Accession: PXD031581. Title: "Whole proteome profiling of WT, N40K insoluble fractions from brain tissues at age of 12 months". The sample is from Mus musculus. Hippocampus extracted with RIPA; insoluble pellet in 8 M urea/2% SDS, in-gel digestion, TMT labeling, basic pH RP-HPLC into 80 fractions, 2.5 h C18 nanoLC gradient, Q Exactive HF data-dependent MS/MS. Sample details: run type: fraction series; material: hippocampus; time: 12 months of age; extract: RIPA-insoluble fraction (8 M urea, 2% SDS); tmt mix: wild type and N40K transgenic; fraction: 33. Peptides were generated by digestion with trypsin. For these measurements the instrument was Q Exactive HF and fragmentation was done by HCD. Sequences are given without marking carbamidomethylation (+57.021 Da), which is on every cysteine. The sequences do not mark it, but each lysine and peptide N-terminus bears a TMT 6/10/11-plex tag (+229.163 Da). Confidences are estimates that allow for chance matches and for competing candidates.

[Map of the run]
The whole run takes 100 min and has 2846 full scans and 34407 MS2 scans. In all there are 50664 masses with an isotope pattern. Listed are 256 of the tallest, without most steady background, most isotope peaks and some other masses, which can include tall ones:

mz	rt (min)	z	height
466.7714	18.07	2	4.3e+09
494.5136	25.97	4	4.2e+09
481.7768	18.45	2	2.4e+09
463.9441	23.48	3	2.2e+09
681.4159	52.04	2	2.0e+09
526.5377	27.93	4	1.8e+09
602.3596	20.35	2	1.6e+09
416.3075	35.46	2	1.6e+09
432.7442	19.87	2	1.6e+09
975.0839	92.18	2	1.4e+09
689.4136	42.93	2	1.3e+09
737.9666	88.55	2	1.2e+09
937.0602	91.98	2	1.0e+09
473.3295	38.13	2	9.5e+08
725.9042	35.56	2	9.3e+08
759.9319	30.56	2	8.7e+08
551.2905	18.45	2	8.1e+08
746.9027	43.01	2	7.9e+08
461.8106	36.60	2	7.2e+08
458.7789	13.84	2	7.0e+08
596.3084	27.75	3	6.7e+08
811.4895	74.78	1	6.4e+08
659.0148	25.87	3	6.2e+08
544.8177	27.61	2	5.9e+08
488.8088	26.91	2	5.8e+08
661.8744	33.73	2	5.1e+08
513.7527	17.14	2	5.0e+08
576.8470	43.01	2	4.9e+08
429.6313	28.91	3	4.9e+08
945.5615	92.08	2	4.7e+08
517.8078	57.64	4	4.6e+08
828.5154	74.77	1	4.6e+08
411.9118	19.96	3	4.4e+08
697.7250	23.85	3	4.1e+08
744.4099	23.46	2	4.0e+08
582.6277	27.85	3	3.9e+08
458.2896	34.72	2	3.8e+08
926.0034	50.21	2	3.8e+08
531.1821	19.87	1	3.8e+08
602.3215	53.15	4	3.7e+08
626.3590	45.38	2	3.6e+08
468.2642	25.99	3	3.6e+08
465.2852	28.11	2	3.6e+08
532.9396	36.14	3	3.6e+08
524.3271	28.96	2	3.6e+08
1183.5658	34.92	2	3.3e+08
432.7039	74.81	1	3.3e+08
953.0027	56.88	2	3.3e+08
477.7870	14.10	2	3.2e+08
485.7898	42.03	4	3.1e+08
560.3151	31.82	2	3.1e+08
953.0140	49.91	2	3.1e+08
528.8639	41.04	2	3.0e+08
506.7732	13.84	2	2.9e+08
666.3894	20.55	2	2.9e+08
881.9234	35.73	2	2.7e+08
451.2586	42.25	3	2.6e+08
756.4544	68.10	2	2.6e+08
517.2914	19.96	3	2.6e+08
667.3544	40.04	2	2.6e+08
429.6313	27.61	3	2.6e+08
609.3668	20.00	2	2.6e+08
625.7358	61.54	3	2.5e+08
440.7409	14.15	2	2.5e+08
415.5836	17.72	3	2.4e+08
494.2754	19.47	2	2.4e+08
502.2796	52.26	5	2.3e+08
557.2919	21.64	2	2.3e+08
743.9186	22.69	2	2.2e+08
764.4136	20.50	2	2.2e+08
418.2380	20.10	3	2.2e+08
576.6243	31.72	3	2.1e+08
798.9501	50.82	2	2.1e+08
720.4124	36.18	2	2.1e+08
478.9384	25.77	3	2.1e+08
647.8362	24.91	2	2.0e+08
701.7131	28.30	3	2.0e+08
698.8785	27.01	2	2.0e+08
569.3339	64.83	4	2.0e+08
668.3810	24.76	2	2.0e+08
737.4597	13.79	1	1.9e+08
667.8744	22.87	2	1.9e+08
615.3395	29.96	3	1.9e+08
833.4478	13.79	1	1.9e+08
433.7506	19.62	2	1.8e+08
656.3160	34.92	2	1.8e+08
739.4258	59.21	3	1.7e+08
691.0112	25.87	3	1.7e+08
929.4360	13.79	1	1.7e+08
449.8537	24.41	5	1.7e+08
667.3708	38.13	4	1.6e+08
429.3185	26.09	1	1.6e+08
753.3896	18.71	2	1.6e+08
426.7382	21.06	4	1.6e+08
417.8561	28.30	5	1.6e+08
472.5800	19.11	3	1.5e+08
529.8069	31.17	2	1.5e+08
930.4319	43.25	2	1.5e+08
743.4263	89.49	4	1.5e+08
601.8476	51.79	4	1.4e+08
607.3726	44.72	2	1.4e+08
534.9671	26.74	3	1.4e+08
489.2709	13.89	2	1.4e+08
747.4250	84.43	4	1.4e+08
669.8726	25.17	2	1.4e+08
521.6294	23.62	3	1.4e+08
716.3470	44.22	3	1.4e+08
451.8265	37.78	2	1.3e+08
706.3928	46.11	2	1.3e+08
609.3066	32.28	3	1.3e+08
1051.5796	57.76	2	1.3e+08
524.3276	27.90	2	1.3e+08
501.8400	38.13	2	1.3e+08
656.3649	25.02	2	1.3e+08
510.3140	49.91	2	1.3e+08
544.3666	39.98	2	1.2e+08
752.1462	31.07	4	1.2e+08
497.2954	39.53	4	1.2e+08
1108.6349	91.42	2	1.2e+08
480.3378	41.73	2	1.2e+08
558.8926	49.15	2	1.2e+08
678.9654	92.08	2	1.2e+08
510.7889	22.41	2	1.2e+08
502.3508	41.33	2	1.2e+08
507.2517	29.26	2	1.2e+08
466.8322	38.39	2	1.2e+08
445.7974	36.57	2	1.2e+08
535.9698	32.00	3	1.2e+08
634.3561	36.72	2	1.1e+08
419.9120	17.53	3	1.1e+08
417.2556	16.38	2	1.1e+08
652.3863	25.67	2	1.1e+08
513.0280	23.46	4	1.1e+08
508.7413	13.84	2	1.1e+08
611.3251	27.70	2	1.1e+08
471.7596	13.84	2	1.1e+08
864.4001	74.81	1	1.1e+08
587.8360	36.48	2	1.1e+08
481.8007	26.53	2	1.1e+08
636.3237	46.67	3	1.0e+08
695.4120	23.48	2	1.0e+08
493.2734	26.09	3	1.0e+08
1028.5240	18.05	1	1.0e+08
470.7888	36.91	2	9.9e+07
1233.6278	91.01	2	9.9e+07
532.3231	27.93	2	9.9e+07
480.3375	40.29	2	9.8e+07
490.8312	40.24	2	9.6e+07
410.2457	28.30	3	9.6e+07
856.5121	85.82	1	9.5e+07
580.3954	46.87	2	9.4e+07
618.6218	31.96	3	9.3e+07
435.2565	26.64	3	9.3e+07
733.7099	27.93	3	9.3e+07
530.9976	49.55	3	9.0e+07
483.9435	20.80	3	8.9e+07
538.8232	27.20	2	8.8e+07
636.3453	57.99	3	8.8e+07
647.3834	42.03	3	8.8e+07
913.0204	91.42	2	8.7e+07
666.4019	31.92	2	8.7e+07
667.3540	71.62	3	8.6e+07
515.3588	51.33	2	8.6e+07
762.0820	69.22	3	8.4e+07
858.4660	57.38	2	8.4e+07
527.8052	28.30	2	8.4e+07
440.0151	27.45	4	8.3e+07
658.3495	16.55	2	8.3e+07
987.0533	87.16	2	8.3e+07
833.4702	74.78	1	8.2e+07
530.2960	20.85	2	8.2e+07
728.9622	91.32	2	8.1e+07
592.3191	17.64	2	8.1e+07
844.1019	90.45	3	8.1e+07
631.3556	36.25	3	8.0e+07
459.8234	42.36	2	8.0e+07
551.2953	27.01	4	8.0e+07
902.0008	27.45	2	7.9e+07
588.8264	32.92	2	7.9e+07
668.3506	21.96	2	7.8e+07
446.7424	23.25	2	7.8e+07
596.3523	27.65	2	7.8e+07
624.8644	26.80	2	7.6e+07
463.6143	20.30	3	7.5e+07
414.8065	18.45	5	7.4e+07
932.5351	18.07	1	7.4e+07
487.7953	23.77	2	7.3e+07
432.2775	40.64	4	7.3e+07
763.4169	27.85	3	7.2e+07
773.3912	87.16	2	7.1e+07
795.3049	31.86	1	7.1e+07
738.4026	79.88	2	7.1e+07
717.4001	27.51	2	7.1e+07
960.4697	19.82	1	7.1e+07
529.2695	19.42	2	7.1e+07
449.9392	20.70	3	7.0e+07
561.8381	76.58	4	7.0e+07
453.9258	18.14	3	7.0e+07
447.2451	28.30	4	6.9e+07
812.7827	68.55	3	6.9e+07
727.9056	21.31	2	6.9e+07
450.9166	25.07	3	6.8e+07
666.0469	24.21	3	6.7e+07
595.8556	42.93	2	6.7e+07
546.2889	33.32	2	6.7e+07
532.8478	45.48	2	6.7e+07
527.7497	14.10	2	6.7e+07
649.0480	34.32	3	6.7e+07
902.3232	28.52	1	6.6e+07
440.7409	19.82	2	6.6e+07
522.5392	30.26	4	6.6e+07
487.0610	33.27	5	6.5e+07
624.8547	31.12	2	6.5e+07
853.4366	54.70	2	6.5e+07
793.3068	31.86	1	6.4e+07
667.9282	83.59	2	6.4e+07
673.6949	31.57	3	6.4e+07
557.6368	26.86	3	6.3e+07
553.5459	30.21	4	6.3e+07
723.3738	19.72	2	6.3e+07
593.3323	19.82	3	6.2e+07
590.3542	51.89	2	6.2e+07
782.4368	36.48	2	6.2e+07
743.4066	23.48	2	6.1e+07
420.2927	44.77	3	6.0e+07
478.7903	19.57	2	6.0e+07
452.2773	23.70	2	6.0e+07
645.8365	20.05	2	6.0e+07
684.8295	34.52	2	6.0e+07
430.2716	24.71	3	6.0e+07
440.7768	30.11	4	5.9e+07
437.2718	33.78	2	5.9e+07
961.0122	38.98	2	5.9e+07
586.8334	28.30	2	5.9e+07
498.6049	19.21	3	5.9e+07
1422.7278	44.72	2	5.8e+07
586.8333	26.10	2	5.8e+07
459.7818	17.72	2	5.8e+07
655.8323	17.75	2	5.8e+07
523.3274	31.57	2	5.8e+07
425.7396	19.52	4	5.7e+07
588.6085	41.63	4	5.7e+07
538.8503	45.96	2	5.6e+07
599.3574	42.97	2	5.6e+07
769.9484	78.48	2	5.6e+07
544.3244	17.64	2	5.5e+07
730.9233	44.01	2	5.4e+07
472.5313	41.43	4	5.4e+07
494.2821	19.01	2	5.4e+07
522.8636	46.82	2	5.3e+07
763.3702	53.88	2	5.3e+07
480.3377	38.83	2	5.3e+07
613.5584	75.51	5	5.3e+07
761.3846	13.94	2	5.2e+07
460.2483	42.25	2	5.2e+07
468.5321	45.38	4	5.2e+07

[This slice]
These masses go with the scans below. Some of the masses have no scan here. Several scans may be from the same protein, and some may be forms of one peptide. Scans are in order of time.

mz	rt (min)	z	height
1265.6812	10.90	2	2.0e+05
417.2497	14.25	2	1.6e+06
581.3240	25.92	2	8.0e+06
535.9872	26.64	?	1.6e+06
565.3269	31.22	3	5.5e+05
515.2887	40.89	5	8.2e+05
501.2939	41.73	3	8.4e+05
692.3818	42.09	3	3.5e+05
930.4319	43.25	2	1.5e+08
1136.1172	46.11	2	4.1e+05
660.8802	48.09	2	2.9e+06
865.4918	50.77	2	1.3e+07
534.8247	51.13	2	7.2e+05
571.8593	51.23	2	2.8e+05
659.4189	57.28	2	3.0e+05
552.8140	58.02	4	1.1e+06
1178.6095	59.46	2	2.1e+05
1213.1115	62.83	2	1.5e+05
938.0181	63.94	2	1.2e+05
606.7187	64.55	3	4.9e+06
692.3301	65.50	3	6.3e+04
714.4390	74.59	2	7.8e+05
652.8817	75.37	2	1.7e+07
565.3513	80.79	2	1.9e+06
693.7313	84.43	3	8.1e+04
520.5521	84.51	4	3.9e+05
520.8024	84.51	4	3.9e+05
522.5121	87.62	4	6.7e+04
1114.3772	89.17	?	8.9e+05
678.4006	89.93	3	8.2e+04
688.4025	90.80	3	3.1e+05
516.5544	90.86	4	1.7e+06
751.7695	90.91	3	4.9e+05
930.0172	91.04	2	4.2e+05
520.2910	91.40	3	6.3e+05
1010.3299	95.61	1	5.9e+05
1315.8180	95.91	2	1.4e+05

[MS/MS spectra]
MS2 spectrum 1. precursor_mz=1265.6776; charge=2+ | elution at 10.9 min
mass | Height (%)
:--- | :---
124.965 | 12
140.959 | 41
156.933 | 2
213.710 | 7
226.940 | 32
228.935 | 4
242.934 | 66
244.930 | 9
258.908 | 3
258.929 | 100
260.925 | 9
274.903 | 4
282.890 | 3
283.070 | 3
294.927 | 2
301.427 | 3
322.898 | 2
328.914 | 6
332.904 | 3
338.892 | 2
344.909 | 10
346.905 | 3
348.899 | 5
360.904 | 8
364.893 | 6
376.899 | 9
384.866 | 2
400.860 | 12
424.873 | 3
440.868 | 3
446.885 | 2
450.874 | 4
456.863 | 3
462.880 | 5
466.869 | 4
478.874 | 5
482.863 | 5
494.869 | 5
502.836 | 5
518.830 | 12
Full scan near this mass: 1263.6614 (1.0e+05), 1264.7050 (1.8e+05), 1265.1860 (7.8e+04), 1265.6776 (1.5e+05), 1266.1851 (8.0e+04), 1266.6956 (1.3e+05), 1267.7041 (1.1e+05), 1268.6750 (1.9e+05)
Identified fragments: nothing assigned
Best hit: unidentified

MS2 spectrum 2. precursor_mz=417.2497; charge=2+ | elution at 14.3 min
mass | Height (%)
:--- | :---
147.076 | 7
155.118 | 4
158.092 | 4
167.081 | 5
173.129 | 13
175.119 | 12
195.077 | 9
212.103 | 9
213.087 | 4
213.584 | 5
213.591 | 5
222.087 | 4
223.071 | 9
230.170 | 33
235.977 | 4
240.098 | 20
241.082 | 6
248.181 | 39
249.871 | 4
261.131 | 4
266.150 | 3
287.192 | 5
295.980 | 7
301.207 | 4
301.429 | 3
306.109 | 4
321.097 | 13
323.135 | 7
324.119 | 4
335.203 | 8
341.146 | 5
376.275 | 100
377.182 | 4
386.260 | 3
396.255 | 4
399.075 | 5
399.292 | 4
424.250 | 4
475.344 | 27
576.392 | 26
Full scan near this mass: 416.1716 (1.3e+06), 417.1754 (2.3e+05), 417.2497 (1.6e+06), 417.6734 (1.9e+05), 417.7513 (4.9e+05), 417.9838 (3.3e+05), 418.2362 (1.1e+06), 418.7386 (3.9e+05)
Identified fragments: nothing assigned
Best hit: no peptide assigned

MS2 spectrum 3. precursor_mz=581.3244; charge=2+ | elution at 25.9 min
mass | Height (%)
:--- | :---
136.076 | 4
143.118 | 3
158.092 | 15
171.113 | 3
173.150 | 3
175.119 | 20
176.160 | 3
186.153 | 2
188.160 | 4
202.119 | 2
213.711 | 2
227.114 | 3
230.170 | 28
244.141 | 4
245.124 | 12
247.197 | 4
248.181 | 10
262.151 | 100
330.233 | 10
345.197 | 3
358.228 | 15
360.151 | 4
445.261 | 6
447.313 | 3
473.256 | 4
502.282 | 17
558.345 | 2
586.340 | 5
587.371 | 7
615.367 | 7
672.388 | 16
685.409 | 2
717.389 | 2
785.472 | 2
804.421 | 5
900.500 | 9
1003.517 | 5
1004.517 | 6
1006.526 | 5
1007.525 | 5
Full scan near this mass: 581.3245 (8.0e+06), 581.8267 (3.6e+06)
Identified fragments: internal-GI-28 143.118, y1-17 158.092, internal-GI 171.113, y1 175.119, tag ion 230.170, y2-18 244.141, y2-17 245.124, y2 262.151, a1 330.233, b1 358.228, y3-17 360.151, b2 445.261, b3 502.282, a4 587.371, b4 615.367, b5 672.388, y7 717.389, b6 785.472, y8 804.421, b7 900.500
Best hit: QSGIGLDSR, probability 99%

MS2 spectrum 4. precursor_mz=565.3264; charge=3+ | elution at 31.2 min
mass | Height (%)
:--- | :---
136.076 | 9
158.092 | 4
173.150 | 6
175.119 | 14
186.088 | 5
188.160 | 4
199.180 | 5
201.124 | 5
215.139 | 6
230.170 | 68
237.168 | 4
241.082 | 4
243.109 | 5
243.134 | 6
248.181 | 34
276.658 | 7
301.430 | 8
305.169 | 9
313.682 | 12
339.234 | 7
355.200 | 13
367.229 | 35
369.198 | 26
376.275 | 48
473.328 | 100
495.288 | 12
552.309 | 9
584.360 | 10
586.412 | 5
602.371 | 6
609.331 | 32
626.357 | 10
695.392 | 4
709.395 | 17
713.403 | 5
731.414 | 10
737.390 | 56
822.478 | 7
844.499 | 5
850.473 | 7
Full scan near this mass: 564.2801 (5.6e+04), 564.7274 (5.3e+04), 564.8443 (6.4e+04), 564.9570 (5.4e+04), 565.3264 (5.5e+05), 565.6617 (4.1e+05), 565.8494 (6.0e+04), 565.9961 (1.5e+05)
Identified fragments: internal-QG-28 158.092, internal-QG 186.088, internal-LE-28 215.139, tag ion 230.170, y2^2+ 237.168, internal-QGG 243.109, internal-LE 243.134, b3^2+ 276.658, b4^2+ 305.169, a1 339.234, b1 367.229, b5^2+ 369.198, y1 376.275, y2 473.328, b2 495.288, b3 552.309, y3-18 584.360, y3 602.371, b4 609.331, a5 709.395, y4-18 713.403, y4 731.414, b5 737.390, a6 822.478, y5 844.499, b6 850.473
Best hit: HQGGQLLEEPK, probability 99%

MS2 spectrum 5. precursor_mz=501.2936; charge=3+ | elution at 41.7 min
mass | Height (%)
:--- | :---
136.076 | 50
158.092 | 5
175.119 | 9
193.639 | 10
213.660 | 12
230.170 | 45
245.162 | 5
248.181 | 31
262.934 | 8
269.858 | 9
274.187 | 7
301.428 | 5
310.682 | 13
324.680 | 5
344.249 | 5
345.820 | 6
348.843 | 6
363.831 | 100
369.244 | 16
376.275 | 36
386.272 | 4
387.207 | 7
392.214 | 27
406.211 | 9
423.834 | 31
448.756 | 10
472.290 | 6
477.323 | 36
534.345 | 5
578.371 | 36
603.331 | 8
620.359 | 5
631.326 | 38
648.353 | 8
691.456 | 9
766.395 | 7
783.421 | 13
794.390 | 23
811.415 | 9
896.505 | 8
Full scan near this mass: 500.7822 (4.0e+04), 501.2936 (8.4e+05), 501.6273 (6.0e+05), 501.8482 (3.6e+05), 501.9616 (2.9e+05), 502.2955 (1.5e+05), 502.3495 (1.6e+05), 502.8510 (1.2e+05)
Identified fragments: immonium Y 136.076, b1^2+ 193.639, tag ion 230.170, b3^2+ 324.680, y1 376.275, b1 386.272, b4^2+ 406.211, y2 477.323, y3 578.371, a3 620.359, b3-17 631.326, b3 648.353, y4 691.456, a4 783.421, b4-17 794.390, b4 811.415
Best hit: RMMYLTTK, probability 99%

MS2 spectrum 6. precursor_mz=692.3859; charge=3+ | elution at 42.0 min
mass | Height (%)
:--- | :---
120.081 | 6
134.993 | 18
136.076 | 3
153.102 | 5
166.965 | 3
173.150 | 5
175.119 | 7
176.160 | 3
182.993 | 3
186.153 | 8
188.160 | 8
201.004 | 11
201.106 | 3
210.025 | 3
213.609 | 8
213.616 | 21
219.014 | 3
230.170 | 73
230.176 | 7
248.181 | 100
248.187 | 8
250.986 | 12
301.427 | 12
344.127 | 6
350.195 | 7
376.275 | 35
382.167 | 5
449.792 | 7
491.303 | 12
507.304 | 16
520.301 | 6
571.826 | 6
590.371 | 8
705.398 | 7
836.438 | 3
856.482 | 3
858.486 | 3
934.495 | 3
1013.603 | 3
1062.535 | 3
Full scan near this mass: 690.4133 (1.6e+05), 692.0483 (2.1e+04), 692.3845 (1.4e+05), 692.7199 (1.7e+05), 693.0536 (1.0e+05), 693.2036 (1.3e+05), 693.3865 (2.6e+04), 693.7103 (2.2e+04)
Identified fragments: tag ion 230.170, internal-PMD 344.127, y1 376.275, b4^2+ 449.792, y2 491.303, b5^2+ 507.304, b6^2+ 571.826, y3 590.371, y4 705.398, y5 836.438, b5 1013.603, y7 1062.535
Best hit: PKVDDEPMDVDK, probability 99%

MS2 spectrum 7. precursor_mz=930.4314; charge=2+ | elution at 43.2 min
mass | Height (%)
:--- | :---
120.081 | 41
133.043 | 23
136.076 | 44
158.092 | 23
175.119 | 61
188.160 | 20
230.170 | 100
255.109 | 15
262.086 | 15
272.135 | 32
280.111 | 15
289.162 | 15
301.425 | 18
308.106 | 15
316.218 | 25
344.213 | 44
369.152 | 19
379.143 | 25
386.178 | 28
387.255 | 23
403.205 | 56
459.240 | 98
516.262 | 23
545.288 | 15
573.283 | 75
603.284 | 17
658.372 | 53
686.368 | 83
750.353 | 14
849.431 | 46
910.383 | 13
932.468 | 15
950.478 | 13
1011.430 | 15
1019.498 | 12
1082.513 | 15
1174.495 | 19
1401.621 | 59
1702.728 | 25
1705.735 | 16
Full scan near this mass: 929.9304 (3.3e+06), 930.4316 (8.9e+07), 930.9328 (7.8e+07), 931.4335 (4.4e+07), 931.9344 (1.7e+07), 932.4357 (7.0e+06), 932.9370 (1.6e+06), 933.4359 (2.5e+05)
Identified fragments: immonium F 120.081, immonium C(cam) 133.043, immonium Y 136.076, y1-17 158.092, y1 175.119, tag ion 230.170, internal-TC 262.086, y2-17 272.135, internal-CF-28 280.111, y2 289.162, internal-CF 308.106, a1 316.218, b1 344.213, internal-CFA 379.143, y3-17 386.178, y3 403.205, b2 459.240, b3 516.262, a4 545.288, b4 573.283, y5 603.284, a5 658.372, b5 686.368, y6 750.353, b6 849.431, y7 910.383, b7-18 932.468, b7 950.478, y8 1011.430, y9 1174.495, y12 1401.621
Best hit: NDGGIYTCFAENNR, probability 99%

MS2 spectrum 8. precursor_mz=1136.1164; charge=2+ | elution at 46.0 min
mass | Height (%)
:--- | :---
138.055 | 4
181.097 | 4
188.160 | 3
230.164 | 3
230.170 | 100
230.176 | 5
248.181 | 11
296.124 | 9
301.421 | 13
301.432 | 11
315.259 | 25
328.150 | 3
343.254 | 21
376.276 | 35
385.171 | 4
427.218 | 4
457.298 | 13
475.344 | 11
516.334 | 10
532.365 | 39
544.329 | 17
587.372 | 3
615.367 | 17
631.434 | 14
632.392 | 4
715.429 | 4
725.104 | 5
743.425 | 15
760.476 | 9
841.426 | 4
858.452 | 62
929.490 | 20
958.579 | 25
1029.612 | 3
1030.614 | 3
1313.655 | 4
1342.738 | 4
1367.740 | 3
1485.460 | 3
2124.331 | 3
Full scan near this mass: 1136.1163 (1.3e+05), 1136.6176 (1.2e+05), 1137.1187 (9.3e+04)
Identified fragments: tag ion 230.170, a1 315.259, internal-PTE 328.150, b1 343.254, y1 376.276, internal-APSE 385.171, internal-PTEV 427.218, b2 457.298, y2 475.344, a3 516.334, y3 532.365, b3 544.329, a4 587.372, b4 615.367, y4 631.434, a5 715.429, b5 743.425, y5 760.476, b6-17 841.426, b6 858.452, b7 929.490, y7 958.579, y8 1029.612, y8 isotope 1030.614, b11 1313.655, y11 1342.738
Best hit: INSAQDAPSEAPTEVGVK, probability 99%

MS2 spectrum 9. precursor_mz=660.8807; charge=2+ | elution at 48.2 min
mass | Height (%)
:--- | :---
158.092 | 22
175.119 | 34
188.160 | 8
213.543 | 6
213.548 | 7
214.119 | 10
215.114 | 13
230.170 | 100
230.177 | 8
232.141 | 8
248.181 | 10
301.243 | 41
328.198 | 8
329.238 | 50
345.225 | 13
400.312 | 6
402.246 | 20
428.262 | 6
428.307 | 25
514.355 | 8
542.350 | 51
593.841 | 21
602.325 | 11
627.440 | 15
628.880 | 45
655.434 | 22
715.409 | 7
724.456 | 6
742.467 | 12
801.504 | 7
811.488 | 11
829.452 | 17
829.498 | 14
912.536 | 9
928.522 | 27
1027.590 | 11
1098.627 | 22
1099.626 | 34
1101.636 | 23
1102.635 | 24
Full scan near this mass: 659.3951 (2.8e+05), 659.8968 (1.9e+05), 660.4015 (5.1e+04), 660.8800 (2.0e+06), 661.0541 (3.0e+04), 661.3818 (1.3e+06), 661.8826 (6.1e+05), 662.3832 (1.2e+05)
Identified fragments: y1-17 158.092, y1 175.119, internal-VN 214.119, y2-17 215.114, tag ion 230.170, y2 232.141, a1 301.243, y3-17 328.198, b1 329.238, y3 345.225, a2 400.312, y4-64 428.262, b2 428.307, a3 514.355, b3 542.350, y6-64 602.325, a4 627.440, precursor-64^2+ 628.880, b4 655.434, y7-64 715.409, b5-18 724.456, b5 742.467, a6 801.504, b6-18 811.488, y8-64 829.452, b6 829.498, b7-64 912.536, y9-64 928.522
Best hit: VVNISSM[Oxidation]LGR, probability 99%

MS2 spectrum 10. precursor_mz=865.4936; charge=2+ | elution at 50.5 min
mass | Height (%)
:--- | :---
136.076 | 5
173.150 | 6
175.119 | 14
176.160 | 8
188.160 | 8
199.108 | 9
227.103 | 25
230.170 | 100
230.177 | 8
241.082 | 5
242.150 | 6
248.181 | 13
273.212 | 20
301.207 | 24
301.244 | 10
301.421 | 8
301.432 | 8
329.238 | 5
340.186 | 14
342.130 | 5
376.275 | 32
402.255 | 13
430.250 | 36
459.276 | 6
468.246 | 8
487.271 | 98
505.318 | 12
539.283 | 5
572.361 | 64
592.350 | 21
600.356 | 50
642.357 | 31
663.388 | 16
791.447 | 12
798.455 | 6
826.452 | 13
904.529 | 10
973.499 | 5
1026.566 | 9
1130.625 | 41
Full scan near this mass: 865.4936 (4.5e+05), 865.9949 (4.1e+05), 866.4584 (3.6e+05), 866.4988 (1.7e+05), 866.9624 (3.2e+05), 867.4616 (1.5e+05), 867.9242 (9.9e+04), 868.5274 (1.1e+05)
Identified fragments: internal-PE-28 199.108, internal-PE 227.103, tag ion 230.170, internal-LQ 242.150, a1 273.212, b1 301.207, internal-IPE 340.186, y1 376.275, a2 402.255, b2 430.250, a3 459.276, internal-PELQ 468.246, b3 487.271, y2 505.318, internal-PELQA 539.283, a4 572.361, y3 592.350, b4 600.356, y10-17^2+ 642.357, y4 663.388, y5 791.447, a6 798.455, b6 826.452, y6 904.529, y8 1130.625
Best hit: AEGIPELQASEK, probability 99%

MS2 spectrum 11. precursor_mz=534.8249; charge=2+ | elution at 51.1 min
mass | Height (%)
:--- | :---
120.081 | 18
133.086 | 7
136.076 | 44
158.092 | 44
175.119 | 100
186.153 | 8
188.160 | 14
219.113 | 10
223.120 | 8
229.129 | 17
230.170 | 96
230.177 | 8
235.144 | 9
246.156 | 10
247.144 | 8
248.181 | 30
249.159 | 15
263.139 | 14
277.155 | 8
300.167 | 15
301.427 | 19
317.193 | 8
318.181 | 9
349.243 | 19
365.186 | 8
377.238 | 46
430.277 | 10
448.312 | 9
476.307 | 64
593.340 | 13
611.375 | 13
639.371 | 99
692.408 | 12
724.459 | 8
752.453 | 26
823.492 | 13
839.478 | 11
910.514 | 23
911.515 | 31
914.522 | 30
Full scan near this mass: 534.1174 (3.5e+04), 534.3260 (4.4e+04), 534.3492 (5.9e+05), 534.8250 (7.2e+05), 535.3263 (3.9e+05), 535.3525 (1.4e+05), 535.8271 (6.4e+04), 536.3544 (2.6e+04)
Identified fragments: immonium F 120.081, immonium Y 136.076, y1-17 158.092, y1 175.119, y2-17 229.129, tag ion 230.170, internal-VY-28 235.144, y2 246.156, internal-YI-28 249.159, internal-VY 263.139, internal-YI 277.155, y3-17 300.167, y3 317.193, a1 349.243, b1 377.238, y4 430.277, a2 448.312, b2 476.307, y5 593.340, a3 611.375, b3 639.371, y6 692.408, a4 724.459, b4 752.453, b5 823.492
Best hit: FVYIAAR, probability 99%

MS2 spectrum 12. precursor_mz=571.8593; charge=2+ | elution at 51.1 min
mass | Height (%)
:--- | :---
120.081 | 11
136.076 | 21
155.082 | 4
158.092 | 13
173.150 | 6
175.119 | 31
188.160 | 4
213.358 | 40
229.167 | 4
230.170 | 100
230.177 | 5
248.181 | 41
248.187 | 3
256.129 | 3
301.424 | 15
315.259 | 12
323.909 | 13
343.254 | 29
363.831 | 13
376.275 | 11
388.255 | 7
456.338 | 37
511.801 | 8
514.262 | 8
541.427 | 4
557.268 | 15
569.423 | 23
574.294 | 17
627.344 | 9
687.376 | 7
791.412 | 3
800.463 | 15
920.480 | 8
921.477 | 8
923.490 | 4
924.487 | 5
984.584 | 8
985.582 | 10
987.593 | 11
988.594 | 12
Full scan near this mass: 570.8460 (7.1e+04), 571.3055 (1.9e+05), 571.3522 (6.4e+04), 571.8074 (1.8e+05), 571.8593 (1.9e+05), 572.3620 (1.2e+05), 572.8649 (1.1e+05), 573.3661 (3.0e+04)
Identified fragments: y1-17 158.092, y1 175.119, tag ion 230.170, internal-PGT 256.129, a1 315.259, b1 343.254, b2 456.338, a3 541.427, y6-17 557.268, b3 569.423, y6 574.294, y7 687.376, y8 800.463
Best hit: LLLPGTGSR, probability 95%

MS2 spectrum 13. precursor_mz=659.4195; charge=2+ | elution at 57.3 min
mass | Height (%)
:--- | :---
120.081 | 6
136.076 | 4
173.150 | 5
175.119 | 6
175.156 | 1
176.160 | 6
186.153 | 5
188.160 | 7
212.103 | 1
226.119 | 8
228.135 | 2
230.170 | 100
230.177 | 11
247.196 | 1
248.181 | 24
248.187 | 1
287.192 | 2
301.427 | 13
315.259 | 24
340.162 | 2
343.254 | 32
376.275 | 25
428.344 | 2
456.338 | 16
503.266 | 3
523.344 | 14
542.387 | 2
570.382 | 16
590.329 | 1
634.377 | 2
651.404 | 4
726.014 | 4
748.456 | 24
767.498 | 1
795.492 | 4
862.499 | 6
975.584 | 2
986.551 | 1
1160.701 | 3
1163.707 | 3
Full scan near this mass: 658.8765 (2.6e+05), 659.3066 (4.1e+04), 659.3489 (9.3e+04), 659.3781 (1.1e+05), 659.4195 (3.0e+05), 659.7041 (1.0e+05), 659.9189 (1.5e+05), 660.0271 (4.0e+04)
Identified fragments: immonium F 120.081, internal-NP 212.103, internal-PQ 226.119, internal-IN 228.135, tag ion 230.170, a1 315.259, internal-NPQ 340.162, b1 343.254, y1 376.275, a2 428.344, b2 456.338, y2 523.344, a3 542.387, b3 570.382, y3-17 634.377, y3 651.404, y4 748.456, a5 767.498, b5 795.492, y5 862.499, y6 975.584
Best hit: IINPQFK, probability 99%

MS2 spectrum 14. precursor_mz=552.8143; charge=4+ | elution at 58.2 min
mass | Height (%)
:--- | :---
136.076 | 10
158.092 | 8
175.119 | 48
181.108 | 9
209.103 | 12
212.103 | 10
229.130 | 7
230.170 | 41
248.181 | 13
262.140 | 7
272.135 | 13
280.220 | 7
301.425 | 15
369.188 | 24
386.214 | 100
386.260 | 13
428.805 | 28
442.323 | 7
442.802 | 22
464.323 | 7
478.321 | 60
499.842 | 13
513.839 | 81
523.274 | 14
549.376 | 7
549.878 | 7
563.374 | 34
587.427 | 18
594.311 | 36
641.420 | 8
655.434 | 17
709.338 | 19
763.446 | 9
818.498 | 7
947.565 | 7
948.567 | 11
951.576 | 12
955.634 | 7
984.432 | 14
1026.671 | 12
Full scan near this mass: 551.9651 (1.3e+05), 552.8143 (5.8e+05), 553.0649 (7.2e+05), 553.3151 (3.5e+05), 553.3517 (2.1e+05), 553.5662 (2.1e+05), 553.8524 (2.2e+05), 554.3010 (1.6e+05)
Identified fragments: y1-17 158.092, y1 175.119, internal-AH-28 181.108, internal-AH 209.103, internal-PN 212.103, tag ion 230.170, y4^2+ 262.140, y2-17 272.135, y3-17 369.188, y3 386.214, b3^2+ 386.260, b4^2+ 442.802, b5^2+ 478.321, b6^2+ 513.839, y4 523.274, b7^2+ 563.374, b1 587.427, y5 594.311, b9^2+ 641.420, y6 709.338, b5 955.634, y9 984.432, b6 1026.671
Best hit: KPSIAAVVGSMDAHPNR, probability 99%

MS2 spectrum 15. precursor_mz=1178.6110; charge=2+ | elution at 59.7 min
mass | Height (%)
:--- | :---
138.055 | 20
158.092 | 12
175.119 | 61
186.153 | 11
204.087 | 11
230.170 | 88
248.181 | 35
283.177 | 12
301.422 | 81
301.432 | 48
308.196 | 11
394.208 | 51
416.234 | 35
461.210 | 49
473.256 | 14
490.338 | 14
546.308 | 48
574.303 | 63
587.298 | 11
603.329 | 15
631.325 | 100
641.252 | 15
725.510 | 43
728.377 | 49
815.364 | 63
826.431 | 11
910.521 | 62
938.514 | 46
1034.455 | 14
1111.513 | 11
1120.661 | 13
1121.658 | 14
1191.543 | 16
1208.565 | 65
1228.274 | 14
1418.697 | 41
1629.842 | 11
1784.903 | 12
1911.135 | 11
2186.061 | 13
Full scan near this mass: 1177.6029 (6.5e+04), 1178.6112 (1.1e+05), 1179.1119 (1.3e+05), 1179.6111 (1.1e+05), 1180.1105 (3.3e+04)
Identified fragments: y1-17 158.092, y1 175.119, tag ion 230.170, internal-PPL 308.196, internal-PPAQ 394.208, b2 416.234, y5 461.210, b3 473.256, a4 546.308, b4 574.303, a5 603.329, b5 631.325, b6 728.377, y9 815.364, a8 910.521, b8 938.514, y12 1111.513, y13-17 1191.543, y13 1208.565, y15 1418.697
Best hit: GEGTGPPLPLPPAQPGAEGGGDR, probability 99%

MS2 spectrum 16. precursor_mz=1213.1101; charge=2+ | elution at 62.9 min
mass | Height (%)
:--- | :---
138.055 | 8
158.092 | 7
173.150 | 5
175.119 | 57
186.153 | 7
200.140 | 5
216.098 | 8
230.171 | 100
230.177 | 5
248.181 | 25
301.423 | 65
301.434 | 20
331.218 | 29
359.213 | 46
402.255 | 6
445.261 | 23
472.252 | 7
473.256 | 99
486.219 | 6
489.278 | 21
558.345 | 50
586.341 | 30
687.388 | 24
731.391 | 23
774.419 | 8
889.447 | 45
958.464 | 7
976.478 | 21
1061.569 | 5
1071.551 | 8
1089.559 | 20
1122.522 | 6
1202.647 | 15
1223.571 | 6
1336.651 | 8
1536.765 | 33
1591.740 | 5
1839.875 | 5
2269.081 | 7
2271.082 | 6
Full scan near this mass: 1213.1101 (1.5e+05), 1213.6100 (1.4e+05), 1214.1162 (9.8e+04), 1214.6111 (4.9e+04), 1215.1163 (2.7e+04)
Identified fragments: y1-17 158.092, y1 175.119, internal-TN 216.098, tag ion 230.171, a1 331.218, b1 359.213, a2 445.261, y4-17 472.252, b2 473.256, y4 489.278, a3 558.345, b3 586.341, b4 687.388, b5 774.419, b6 889.447, b7-18 958.464, b7 976.478, a8 1061.569, b8-18 1071.551, b8 1089.559, y10 1122.522, b9 1202.647, y11 1223.571, y12 1336.651, y14 1536.765, y17 1839.875
Best hit: ENITSDSLLTTNMASENTVR, probability 99%

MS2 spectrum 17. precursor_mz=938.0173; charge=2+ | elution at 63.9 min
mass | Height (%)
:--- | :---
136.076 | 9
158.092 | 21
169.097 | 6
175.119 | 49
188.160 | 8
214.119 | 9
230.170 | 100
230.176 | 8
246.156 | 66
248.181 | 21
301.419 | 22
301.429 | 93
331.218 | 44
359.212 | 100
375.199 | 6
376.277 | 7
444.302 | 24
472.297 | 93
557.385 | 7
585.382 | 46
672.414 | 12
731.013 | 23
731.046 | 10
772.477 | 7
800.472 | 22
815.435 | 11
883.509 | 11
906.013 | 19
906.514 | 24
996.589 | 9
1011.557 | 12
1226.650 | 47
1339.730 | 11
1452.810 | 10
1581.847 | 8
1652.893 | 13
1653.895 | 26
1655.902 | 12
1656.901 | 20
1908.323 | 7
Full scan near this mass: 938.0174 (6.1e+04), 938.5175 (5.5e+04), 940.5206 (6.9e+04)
Identified fragments: y1-17 158.092, y1 175.119, internal-VN 214.119, tag ion 230.170, y2 246.156, a1 331.218, b1 359.212, y3 375.199, a2 444.302, b2 472.297, a3 557.385, b3 585.382, b4 672.414, a5 772.477, b5 800.472, y7 815.435, b6-64 883.509, precursor-64^2+ 906.013, precursor-64^2+ isotope 906.514, b7-64 996.589, y9-64 1011.557, y11-64 1226.650, y12-64 1339.730, y13-64 1452.810
Best hit: ELISQM[Oxidation]LQVNVEAR, probability 99%

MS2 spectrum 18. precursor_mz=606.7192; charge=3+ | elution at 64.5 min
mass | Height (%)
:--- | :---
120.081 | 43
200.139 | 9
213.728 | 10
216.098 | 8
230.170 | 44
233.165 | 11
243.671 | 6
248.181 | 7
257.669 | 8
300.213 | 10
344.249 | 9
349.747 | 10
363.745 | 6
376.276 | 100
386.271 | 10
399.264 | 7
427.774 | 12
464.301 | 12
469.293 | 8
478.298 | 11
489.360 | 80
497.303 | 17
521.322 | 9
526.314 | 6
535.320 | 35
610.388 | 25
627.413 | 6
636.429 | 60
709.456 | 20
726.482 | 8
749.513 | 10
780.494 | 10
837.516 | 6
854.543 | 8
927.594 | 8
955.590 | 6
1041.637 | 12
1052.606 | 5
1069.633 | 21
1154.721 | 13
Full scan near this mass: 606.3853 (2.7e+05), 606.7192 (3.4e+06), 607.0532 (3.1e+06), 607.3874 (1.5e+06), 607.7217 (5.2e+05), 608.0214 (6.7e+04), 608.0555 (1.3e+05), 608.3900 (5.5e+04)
Identified fragments: immonium F 120.081, internal-TN 216.098, tag ion 230.170, b2^2+ 257.669, b4^2+ 363.745, y1 376.276, b1 386.271, b5^2+ 399.264, b6^2+ 427.774, b7-18^2+ 469.293, b7^2+ 478.298, y2 489.360, b2-17 497.303, b8-18^2+ 526.314, b8^2+ 535.320, b3-17 610.388, b3 627.413, y3 636.429, b4-17 709.456, b4 726.482, y4 749.513, b5-17 780.494, b6-17 837.516, b6 854.543, a7 927.594, b7 955.590, a8 1041.637, b8-17 1052.606, b8 1069.633
Best hit: RQIVAGTNLFIK, probability 99%

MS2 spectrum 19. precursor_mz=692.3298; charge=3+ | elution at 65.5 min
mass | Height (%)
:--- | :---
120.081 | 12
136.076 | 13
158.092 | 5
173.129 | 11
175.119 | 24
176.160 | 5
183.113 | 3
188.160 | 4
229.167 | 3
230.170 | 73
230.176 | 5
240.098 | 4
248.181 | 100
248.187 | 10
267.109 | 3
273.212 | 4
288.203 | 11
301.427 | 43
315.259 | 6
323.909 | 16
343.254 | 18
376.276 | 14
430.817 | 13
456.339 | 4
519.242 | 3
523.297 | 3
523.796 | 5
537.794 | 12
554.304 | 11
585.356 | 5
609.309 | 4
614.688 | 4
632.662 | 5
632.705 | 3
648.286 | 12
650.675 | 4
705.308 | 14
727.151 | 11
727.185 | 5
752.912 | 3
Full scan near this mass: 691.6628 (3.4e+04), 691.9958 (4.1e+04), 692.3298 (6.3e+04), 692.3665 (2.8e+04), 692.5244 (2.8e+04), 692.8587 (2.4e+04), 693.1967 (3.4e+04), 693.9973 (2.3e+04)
Identified fragments: nothing assigned
Best hit: unassigned

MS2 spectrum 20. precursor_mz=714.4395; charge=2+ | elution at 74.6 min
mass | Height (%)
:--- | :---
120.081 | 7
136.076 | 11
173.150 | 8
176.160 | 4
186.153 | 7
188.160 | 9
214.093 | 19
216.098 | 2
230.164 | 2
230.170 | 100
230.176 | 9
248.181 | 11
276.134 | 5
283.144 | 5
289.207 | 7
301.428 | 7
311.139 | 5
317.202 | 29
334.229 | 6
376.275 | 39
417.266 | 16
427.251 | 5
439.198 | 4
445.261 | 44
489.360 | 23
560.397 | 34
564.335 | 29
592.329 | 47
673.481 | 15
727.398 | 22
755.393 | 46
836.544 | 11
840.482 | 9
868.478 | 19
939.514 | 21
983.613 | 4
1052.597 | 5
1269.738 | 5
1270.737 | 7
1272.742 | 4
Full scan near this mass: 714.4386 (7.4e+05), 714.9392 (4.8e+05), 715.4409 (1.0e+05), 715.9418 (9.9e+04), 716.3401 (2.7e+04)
Identified fragments: immonium F 120.081, immonium Y 136.076, tag ion 230.170, internal-QF 276.134, internal-FY-28 283.144, a1 289.207, internal-FY 311.139, b1 317.202, y1 376.275, a2 417.266, b2-18 427.251, internal-QFY 439.198, b2 445.261, y2 489.360, y3 560.397, a3 564.335, b3 592.329, y4 673.481, a4 727.398, b4 755.393, y5 836.544, a5 840.482, b5 868.478, b6 939.514, y6 983.613, b7 1052.597
Best hit: SQFYIALK, probability 99%

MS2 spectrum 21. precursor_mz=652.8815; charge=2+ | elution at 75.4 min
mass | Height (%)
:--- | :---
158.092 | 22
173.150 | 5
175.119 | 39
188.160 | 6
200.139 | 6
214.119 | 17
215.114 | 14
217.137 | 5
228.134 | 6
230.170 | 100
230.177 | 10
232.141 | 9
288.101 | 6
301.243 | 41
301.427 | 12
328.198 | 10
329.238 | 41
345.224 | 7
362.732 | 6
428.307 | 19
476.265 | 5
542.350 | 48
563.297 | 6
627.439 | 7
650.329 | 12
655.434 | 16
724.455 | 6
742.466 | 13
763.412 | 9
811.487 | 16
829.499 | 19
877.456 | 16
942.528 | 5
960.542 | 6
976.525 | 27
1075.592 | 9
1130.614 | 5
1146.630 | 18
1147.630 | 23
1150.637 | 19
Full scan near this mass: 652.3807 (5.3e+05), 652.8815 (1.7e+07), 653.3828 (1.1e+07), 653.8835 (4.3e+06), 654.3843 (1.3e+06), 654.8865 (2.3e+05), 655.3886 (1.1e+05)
Against scan 9, this peptide measures about 16.00 Da lighter. The peaks in common include scan 9's b2, b3, b4, b5, b6, y1, y2 and y3.
Identified fragments: y1-17 158.092, y1 175.119, internal-NI-28 200.139, internal-VN 214.119, y2-17 215.114, internal-NI 228.134, tag ion 230.170, y2 232.141, a1 301.243, y3-17 328.198, b1 329.238, y3 345.224, b2 428.307, y4 476.265, b3 542.350, y5 563.297, a4 627.439, y6 650.329, b4 655.434, b5-18 724.455, b5 742.466, y7 763.412, b6-18 811.487, b6 829.499, y8 877.456, b7-18 942.528, b7 960.542, y9 976.525
Best hit: VVNISSMLGR, probability 99%

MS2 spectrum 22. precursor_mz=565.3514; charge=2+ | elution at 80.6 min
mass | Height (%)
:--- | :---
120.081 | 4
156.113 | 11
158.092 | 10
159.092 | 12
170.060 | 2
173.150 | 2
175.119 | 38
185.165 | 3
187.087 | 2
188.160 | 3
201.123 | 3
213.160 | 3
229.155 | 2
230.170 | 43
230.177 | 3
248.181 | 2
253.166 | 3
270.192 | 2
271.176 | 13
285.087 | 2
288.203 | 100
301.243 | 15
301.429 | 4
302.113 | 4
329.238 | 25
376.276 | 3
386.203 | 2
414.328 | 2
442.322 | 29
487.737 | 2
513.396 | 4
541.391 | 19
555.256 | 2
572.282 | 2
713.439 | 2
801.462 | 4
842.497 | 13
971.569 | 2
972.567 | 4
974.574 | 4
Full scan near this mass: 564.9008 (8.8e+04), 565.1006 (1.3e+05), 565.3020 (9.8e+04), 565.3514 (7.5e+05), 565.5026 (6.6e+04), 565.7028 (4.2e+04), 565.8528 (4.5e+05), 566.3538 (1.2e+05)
Identified fragments: y1-17 158.092, immonium W 159.092, y1 175.119, internal-LV-28 185.165, internal-LV 213.160, tag ion 230.170, y2-18 270.192, y2-17 271.176, y2 288.203, a1 301.243, internal-WD 302.113, b1 329.238, y3-17 386.203, a2 414.328, b2 442.322, a3 513.396, b3 541.391, y4-17 572.282, y6 801.462, b5 842.497
Best hit: VLVWDLR, probability 99%

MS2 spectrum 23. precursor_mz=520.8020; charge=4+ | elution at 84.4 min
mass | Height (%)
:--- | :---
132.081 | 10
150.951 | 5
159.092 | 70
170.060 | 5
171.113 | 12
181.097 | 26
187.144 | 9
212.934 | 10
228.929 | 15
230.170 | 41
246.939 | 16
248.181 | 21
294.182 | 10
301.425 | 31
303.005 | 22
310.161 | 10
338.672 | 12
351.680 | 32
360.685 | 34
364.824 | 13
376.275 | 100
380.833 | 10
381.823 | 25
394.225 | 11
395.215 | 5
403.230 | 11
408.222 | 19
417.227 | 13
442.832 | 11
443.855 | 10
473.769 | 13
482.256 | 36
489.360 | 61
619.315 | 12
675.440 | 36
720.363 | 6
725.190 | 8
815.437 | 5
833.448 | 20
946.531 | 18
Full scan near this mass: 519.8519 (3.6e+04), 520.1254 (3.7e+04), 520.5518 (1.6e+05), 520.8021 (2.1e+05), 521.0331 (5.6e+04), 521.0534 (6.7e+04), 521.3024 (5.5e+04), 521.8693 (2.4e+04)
Identified fragments: immonium W 159.092, tag ion 230.170, b3^2+ 310.161, b4-18^2+ 351.680, b4^2+ 360.685, y1 376.275, y4-17^2+ 403.230, b5-18^2+ 408.222, b5^2+ 417.227, b6^2+ 473.769, b2 482.256, y2 489.360, b3 619.315, y3 675.440, b4 720.363, b5-18 815.437, b5 833.448, b6 946.531
Best hit: HDHTLIPTIM[Oxidation]WLK picked at isotope +1, probability 70% / HDHTLIP[Oxidation]TIMWLK picked at isotope +1, probability 30%
Localization is not certain.

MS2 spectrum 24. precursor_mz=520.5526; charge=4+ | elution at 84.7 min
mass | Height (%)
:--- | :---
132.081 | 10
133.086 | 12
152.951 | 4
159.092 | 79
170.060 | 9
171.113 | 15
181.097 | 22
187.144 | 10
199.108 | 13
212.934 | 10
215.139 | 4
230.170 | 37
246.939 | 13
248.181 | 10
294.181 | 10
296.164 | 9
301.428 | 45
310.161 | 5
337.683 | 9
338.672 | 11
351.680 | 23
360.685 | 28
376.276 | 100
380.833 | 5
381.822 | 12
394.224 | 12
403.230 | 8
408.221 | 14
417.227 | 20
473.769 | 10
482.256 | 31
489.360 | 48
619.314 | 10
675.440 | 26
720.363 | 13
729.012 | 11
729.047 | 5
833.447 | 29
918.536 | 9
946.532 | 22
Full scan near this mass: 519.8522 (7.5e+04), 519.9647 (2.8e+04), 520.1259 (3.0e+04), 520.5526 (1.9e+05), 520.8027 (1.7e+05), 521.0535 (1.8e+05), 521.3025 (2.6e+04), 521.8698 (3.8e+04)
Identified fragments: immonium W 159.092, internal-PT-28 171.113, internal-PT-18 181.097, internal-TL-28 187.144, internal-PT 199.108, internal-TL 215.139, tag ion 230.170, b3^2+ 310.161, b4-18^2+ 351.680, b4^2+ 360.685, y1 376.276, y4-17^2+ 403.230, b5-18^2+ 408.221, b5^2+ 417.227, b6^2+ 473.769, b2 482.256, y2 489.360, b3 619.314, y3 675.440, b4 720.363, b5 833.447, y5-17 918.536, b6 946.532
Best hit: HDHTLIPTIM[Oxidation]WLK, probability 99%

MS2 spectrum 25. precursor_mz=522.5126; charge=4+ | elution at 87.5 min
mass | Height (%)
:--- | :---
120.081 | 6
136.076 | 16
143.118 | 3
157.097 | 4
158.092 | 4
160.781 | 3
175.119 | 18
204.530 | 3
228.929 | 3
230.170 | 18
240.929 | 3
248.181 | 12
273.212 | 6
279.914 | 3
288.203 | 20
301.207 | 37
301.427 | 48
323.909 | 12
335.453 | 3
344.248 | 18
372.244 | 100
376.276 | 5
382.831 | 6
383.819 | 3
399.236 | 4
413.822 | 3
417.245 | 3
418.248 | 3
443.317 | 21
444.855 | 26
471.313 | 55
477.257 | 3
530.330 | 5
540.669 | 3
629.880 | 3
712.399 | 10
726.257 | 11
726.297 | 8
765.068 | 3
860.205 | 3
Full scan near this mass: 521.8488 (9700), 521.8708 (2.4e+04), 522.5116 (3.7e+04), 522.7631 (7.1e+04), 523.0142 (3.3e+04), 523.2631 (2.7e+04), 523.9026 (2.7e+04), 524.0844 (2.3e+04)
Identified fragments: nothing assigned
Best hit: unidentified

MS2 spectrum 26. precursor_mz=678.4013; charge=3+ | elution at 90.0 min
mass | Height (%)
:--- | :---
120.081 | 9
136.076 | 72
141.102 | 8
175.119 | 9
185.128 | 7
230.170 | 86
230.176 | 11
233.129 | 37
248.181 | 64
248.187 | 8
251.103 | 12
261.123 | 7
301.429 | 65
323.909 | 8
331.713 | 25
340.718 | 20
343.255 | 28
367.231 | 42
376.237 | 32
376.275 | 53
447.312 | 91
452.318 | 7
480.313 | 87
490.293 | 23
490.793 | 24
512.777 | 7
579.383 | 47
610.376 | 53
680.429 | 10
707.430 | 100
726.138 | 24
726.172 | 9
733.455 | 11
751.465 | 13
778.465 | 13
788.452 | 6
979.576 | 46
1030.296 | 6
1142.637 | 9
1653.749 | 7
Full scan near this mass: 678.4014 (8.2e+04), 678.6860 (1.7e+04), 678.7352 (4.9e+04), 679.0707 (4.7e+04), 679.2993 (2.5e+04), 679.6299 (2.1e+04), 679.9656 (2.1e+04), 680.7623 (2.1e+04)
Identified fragments: immonium Y 136.076, internal-AL 185.128, tag ion 230.170, internal-PY-28 233.129, internal-PY 261.123, b4-18^2+ 331.713, b4^2+ 340.718, b1 343.255, b5-18^2+ 367.231, b5^2+ 376.237, y1 376.275, y2 447.312, a2 452.318, b2 480.313, b7^2+ 490.293, b7^2+ isotope 490.793, b3 579.383, y3 610.376, b4 680.429, y4 707.430, b5-18 733.455, b5 751.465, y5 778.465, b7 979.576, b8 1142.637
Best hit: LHVTALDYLAPYAK, probability 99%

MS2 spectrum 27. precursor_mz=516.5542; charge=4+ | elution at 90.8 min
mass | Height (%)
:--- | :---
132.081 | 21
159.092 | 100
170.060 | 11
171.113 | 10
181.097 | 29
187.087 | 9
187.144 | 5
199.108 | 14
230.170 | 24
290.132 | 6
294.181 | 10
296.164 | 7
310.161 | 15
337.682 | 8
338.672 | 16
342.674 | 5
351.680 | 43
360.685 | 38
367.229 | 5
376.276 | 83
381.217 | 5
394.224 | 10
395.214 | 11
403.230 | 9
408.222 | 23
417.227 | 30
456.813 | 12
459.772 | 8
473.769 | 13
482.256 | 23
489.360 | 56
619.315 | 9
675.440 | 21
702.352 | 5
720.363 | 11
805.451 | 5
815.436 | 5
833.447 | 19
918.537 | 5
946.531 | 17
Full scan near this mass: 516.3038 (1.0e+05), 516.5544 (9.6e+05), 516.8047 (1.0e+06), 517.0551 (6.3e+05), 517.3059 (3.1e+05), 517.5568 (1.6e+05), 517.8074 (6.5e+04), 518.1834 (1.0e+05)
Compared with scan 24, this peptide measures about 15.99 Da lighter. Recurring here: that scan's b4^2+, b5, b5^2+, b6, b6^2+, y1, y2 and y3.
Identified fragments: immonium W 159.092, internal-PT-28 171.113, internal-PT-18 181.097, internal-PT 199.108, tag ion 230.170, b3^2+ 310.161, b4-18^2+ 351.680, b4^2+ 360.685, b1 367.229, y1 376.276, b5-18^2+ 408.222, b5^2+ 417.227, b6^2+ 473.769, b2 482.256, y2 489.360, b3 619.315, y3 675.440, b4-18 702.352, b4 720.363, a5 805.451, b5-18 815.436, b5 833.447, a6 918.537, b6 946.531
Best hit: HDHTLIPTIMWLK, probability 99%

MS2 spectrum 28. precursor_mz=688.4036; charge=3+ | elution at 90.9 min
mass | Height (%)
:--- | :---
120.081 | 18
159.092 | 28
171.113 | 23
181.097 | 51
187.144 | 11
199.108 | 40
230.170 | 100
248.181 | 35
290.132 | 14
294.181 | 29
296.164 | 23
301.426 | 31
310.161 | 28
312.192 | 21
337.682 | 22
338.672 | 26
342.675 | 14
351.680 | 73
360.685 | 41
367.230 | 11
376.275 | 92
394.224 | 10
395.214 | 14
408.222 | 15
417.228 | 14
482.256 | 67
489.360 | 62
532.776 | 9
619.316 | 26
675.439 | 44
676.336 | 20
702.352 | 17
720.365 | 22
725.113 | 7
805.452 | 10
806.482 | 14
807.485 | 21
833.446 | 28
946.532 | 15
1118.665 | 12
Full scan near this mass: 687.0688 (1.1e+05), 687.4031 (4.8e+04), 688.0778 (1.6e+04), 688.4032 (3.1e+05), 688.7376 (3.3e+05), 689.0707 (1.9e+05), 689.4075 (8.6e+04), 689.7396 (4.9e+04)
Same neutral mass as scan 27, in a different charge state and at about the same time. The peaks in common include that scan's b4, b4^2+, b5, b5^2+, b6, y1, y2 and y3.
Identified fragments: immonium W 159.092, internal-PT-28 171.113, internal-PT-18 181.097, internal-PT 199.108, tag ion 230.170, internal-IPT-18 294.181, b3^2+ 310.161, internal-IPT 312.192, b4-18^2+ 351.680, b4^2+ 360.685, b1 367.230, y1 376.275, b5-18^2+ 408.222, b5^2+ 417.228, b2 482.256, y2 489.360, b3 619.316, y3 675.439, b4-18 702.352, b4 720.365, a5 805.452, y4 806.482, b5 833.446, b6 946.532
Best hit: HDHTLIPTIMWLK, probability 99%

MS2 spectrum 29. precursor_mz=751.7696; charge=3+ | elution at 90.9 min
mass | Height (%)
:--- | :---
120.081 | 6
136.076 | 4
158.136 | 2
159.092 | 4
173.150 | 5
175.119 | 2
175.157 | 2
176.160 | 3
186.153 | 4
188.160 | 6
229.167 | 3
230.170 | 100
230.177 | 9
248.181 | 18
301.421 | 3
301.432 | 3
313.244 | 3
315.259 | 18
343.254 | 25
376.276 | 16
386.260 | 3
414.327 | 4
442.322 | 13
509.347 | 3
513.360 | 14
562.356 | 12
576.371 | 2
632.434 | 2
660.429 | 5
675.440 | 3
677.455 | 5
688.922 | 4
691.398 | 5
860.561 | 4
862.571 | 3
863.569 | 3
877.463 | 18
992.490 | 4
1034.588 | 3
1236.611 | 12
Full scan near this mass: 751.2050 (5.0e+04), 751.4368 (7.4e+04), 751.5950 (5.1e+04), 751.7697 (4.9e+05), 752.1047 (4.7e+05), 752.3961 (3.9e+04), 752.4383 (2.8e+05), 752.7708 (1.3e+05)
Identified fragments: immonium F 120.081, immonium W 159.092, tag ion 230.170, a1 315.259, b1 343.254, y1 376.276, a2 414.327, b2 442.322, b5^2+ 509.347, b3 513.360, y2 562.356, internal-AFK 576.371, a4 632.434, b4 660.429, internal-VAFK 675.440, b8^2+ 688.922, y3 691.398, y5 877.463, y6 992.490, y8 1236.611
Best hit: IVAFKPFDGEEWK, probability 99%

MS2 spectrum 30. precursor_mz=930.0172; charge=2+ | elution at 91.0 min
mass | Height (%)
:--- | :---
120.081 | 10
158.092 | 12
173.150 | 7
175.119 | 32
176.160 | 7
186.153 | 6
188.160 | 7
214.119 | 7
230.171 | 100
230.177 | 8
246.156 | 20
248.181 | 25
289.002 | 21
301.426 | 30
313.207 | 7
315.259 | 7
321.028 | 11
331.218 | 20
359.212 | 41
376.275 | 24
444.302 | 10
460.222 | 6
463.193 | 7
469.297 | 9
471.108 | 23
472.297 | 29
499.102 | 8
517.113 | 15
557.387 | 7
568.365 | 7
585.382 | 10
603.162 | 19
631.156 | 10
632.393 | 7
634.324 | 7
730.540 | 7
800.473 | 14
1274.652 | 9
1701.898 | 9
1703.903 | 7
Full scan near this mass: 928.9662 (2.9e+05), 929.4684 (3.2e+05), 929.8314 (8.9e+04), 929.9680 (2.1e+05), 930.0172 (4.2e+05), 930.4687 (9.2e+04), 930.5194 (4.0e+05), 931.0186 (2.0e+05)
Compared with scan 17, this peptide measures about 16.00 Da lighter. The peaks in common include scan 17's b1, b2, b3, b5, y1 and y2.
Identified fragments: y1-17 158.092, y1 175.119, tag ion 230.171, y2 246.156, a1 331.218, b1 359.212, a2 444.302, internal-ISQM 460.222, b2 472.297, a3 557.387, b3 585.382, b5 800.473, y11 1274.652
Best hit: ELISQMLQVNVEAR, probability 90%

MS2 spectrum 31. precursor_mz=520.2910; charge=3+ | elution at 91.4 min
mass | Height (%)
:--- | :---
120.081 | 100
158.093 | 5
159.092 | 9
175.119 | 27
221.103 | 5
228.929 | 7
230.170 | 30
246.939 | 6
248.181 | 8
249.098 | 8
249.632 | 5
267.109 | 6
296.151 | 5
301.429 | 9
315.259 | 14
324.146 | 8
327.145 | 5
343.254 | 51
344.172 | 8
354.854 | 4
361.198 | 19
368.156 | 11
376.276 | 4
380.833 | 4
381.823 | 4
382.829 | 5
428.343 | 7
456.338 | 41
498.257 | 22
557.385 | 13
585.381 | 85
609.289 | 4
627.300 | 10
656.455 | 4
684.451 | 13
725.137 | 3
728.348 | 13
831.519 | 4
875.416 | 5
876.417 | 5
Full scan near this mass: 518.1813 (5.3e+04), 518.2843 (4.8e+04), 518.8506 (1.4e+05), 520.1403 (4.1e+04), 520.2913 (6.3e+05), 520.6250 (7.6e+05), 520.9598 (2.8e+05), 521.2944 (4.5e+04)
Identified fragments: immonium F 120.081, y1-17 158.093, immonium W 159.092, y1 175.119, tag ion 230.170, internal-EH-18 249.098, y3^2+ 249.632, internal-EH 267.109, internal-HW-28 296.151, a1 315.259, internal-HW 324.146, b1 343.254, y2-17 344.172, y2 361.198, internal-TEH 368.156, a2 428.343, b2 456.338, y3 498.257, a3 557.385, b3 585.381, y4-18 609.289, y4 627.300, a4 656.455, b4 684.451, y5 728.348, b5 831.519, y6 875.416, y6 isotope 876.417
Best hit: LLEVFTEHWR, probability 99%

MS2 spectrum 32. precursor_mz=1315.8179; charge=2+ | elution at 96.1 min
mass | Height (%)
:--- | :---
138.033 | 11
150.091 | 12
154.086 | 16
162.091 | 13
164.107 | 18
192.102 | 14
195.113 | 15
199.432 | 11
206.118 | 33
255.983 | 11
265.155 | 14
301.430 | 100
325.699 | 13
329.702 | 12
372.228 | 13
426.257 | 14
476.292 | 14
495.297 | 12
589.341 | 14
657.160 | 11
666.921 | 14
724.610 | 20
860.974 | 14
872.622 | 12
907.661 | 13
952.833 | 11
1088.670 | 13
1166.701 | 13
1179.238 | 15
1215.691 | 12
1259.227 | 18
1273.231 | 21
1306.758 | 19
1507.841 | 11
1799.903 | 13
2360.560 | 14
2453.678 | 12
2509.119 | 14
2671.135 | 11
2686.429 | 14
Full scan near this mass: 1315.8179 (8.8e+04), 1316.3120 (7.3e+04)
Identified fragments: nothing assigned
Best hit: no peptide assigned

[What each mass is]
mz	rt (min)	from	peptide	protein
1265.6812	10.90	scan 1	no label	-
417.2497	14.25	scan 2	no label	-
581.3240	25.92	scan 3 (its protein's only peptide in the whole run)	QSGIGLDSR	Aifm3 (rests on one peptide)
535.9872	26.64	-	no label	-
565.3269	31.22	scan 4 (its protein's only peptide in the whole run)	HQGGQLLEEPK	Unc5d (rests on one peptide)
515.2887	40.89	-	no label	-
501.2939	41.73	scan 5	RMMYLTTK	Mpp2
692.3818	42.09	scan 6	PKVDDEPMDVDK	Ik
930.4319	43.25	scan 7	NDGGIYTCFAENNR	Cntn1
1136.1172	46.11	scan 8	INSAQDAPSEAPTEVGVK	Cntn1
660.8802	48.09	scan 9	VVNISSM[Oxidation]LGR	Bdh1
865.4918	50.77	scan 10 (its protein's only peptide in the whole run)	AEGIPELQASEK	Gprin1 (rests on one peptide)
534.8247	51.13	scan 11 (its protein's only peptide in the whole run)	FVYIAAR	Klhl11 (rests on one peptide)
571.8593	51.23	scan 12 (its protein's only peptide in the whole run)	LLLPGTGSR	Rpusd3 (rests on one peptide)
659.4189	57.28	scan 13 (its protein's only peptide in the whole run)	IINPQFK	Casd1 (rests on one peptide)
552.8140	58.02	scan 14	KPSIAAVVGSMDAHPNR	Ago2
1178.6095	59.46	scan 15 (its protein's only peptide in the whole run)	GEGTGPPLPLPPAQPGAEGGGDR	Atad3a (rests on one peptide)
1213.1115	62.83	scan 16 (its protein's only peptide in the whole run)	ENITSDSLLTTNMASENTVR	Wdr44 (rests on one peptide)
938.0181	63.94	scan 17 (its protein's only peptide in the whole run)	ELISQM[Oxidation]LQVNVEAR	Dclk2 (rests on one peptide)
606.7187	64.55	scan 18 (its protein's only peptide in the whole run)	RQIVAGTNLFIK	Cstb (rests on one peptide)
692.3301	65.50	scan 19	no label	-
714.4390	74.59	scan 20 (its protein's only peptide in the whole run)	SQFYIALK	Reps1 (rests on one peptide)
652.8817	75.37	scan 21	VVNISSMLGR	Bdh1
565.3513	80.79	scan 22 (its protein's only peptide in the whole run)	VLVWDLR	Bub3 (rests on one peptide)
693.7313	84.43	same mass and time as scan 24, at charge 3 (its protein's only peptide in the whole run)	HDHTLIPTIM[Oxidation]WLK	Nrcam (rests on one peptide)
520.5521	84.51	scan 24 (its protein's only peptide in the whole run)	HDHTLIPTIM[Oxidation]WLK	Nrcam (rests on one peptide)
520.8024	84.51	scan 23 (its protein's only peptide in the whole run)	HDHTLIPTIM[Oxidation]WLK picked at isotope +1 (site uncertain)	Nrcam (rests on one peptide)
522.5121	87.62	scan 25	no label	-
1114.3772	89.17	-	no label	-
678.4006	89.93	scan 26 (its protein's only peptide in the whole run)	LHVTALDYLAPYAK	Nip7 (rests on one peptide)
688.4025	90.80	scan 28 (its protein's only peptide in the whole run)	HDHTLIPTIMWLK	Nrcam (rests on one peptide)
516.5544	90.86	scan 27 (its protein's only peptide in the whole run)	HDHTLIPTIMWLK	Nrcam (rests on one peptide)
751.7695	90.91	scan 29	IVAFKPFDGEEWK	Cntn1
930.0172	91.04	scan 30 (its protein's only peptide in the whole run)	ELISQMLQVNVEAR	Dclk2 (rests on one peptide)
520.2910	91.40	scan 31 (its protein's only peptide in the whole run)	LLEVFTEHWR	Gbf1 (rests on one peptide)
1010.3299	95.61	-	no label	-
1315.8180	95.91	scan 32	no label	-

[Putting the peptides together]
- Scans 7, 8 and 29: 3 peptides of Contactin-1 (Cntn1, P12960). These scans cover residues 477-490, 745-757 and 803-820 of its 1020 residues.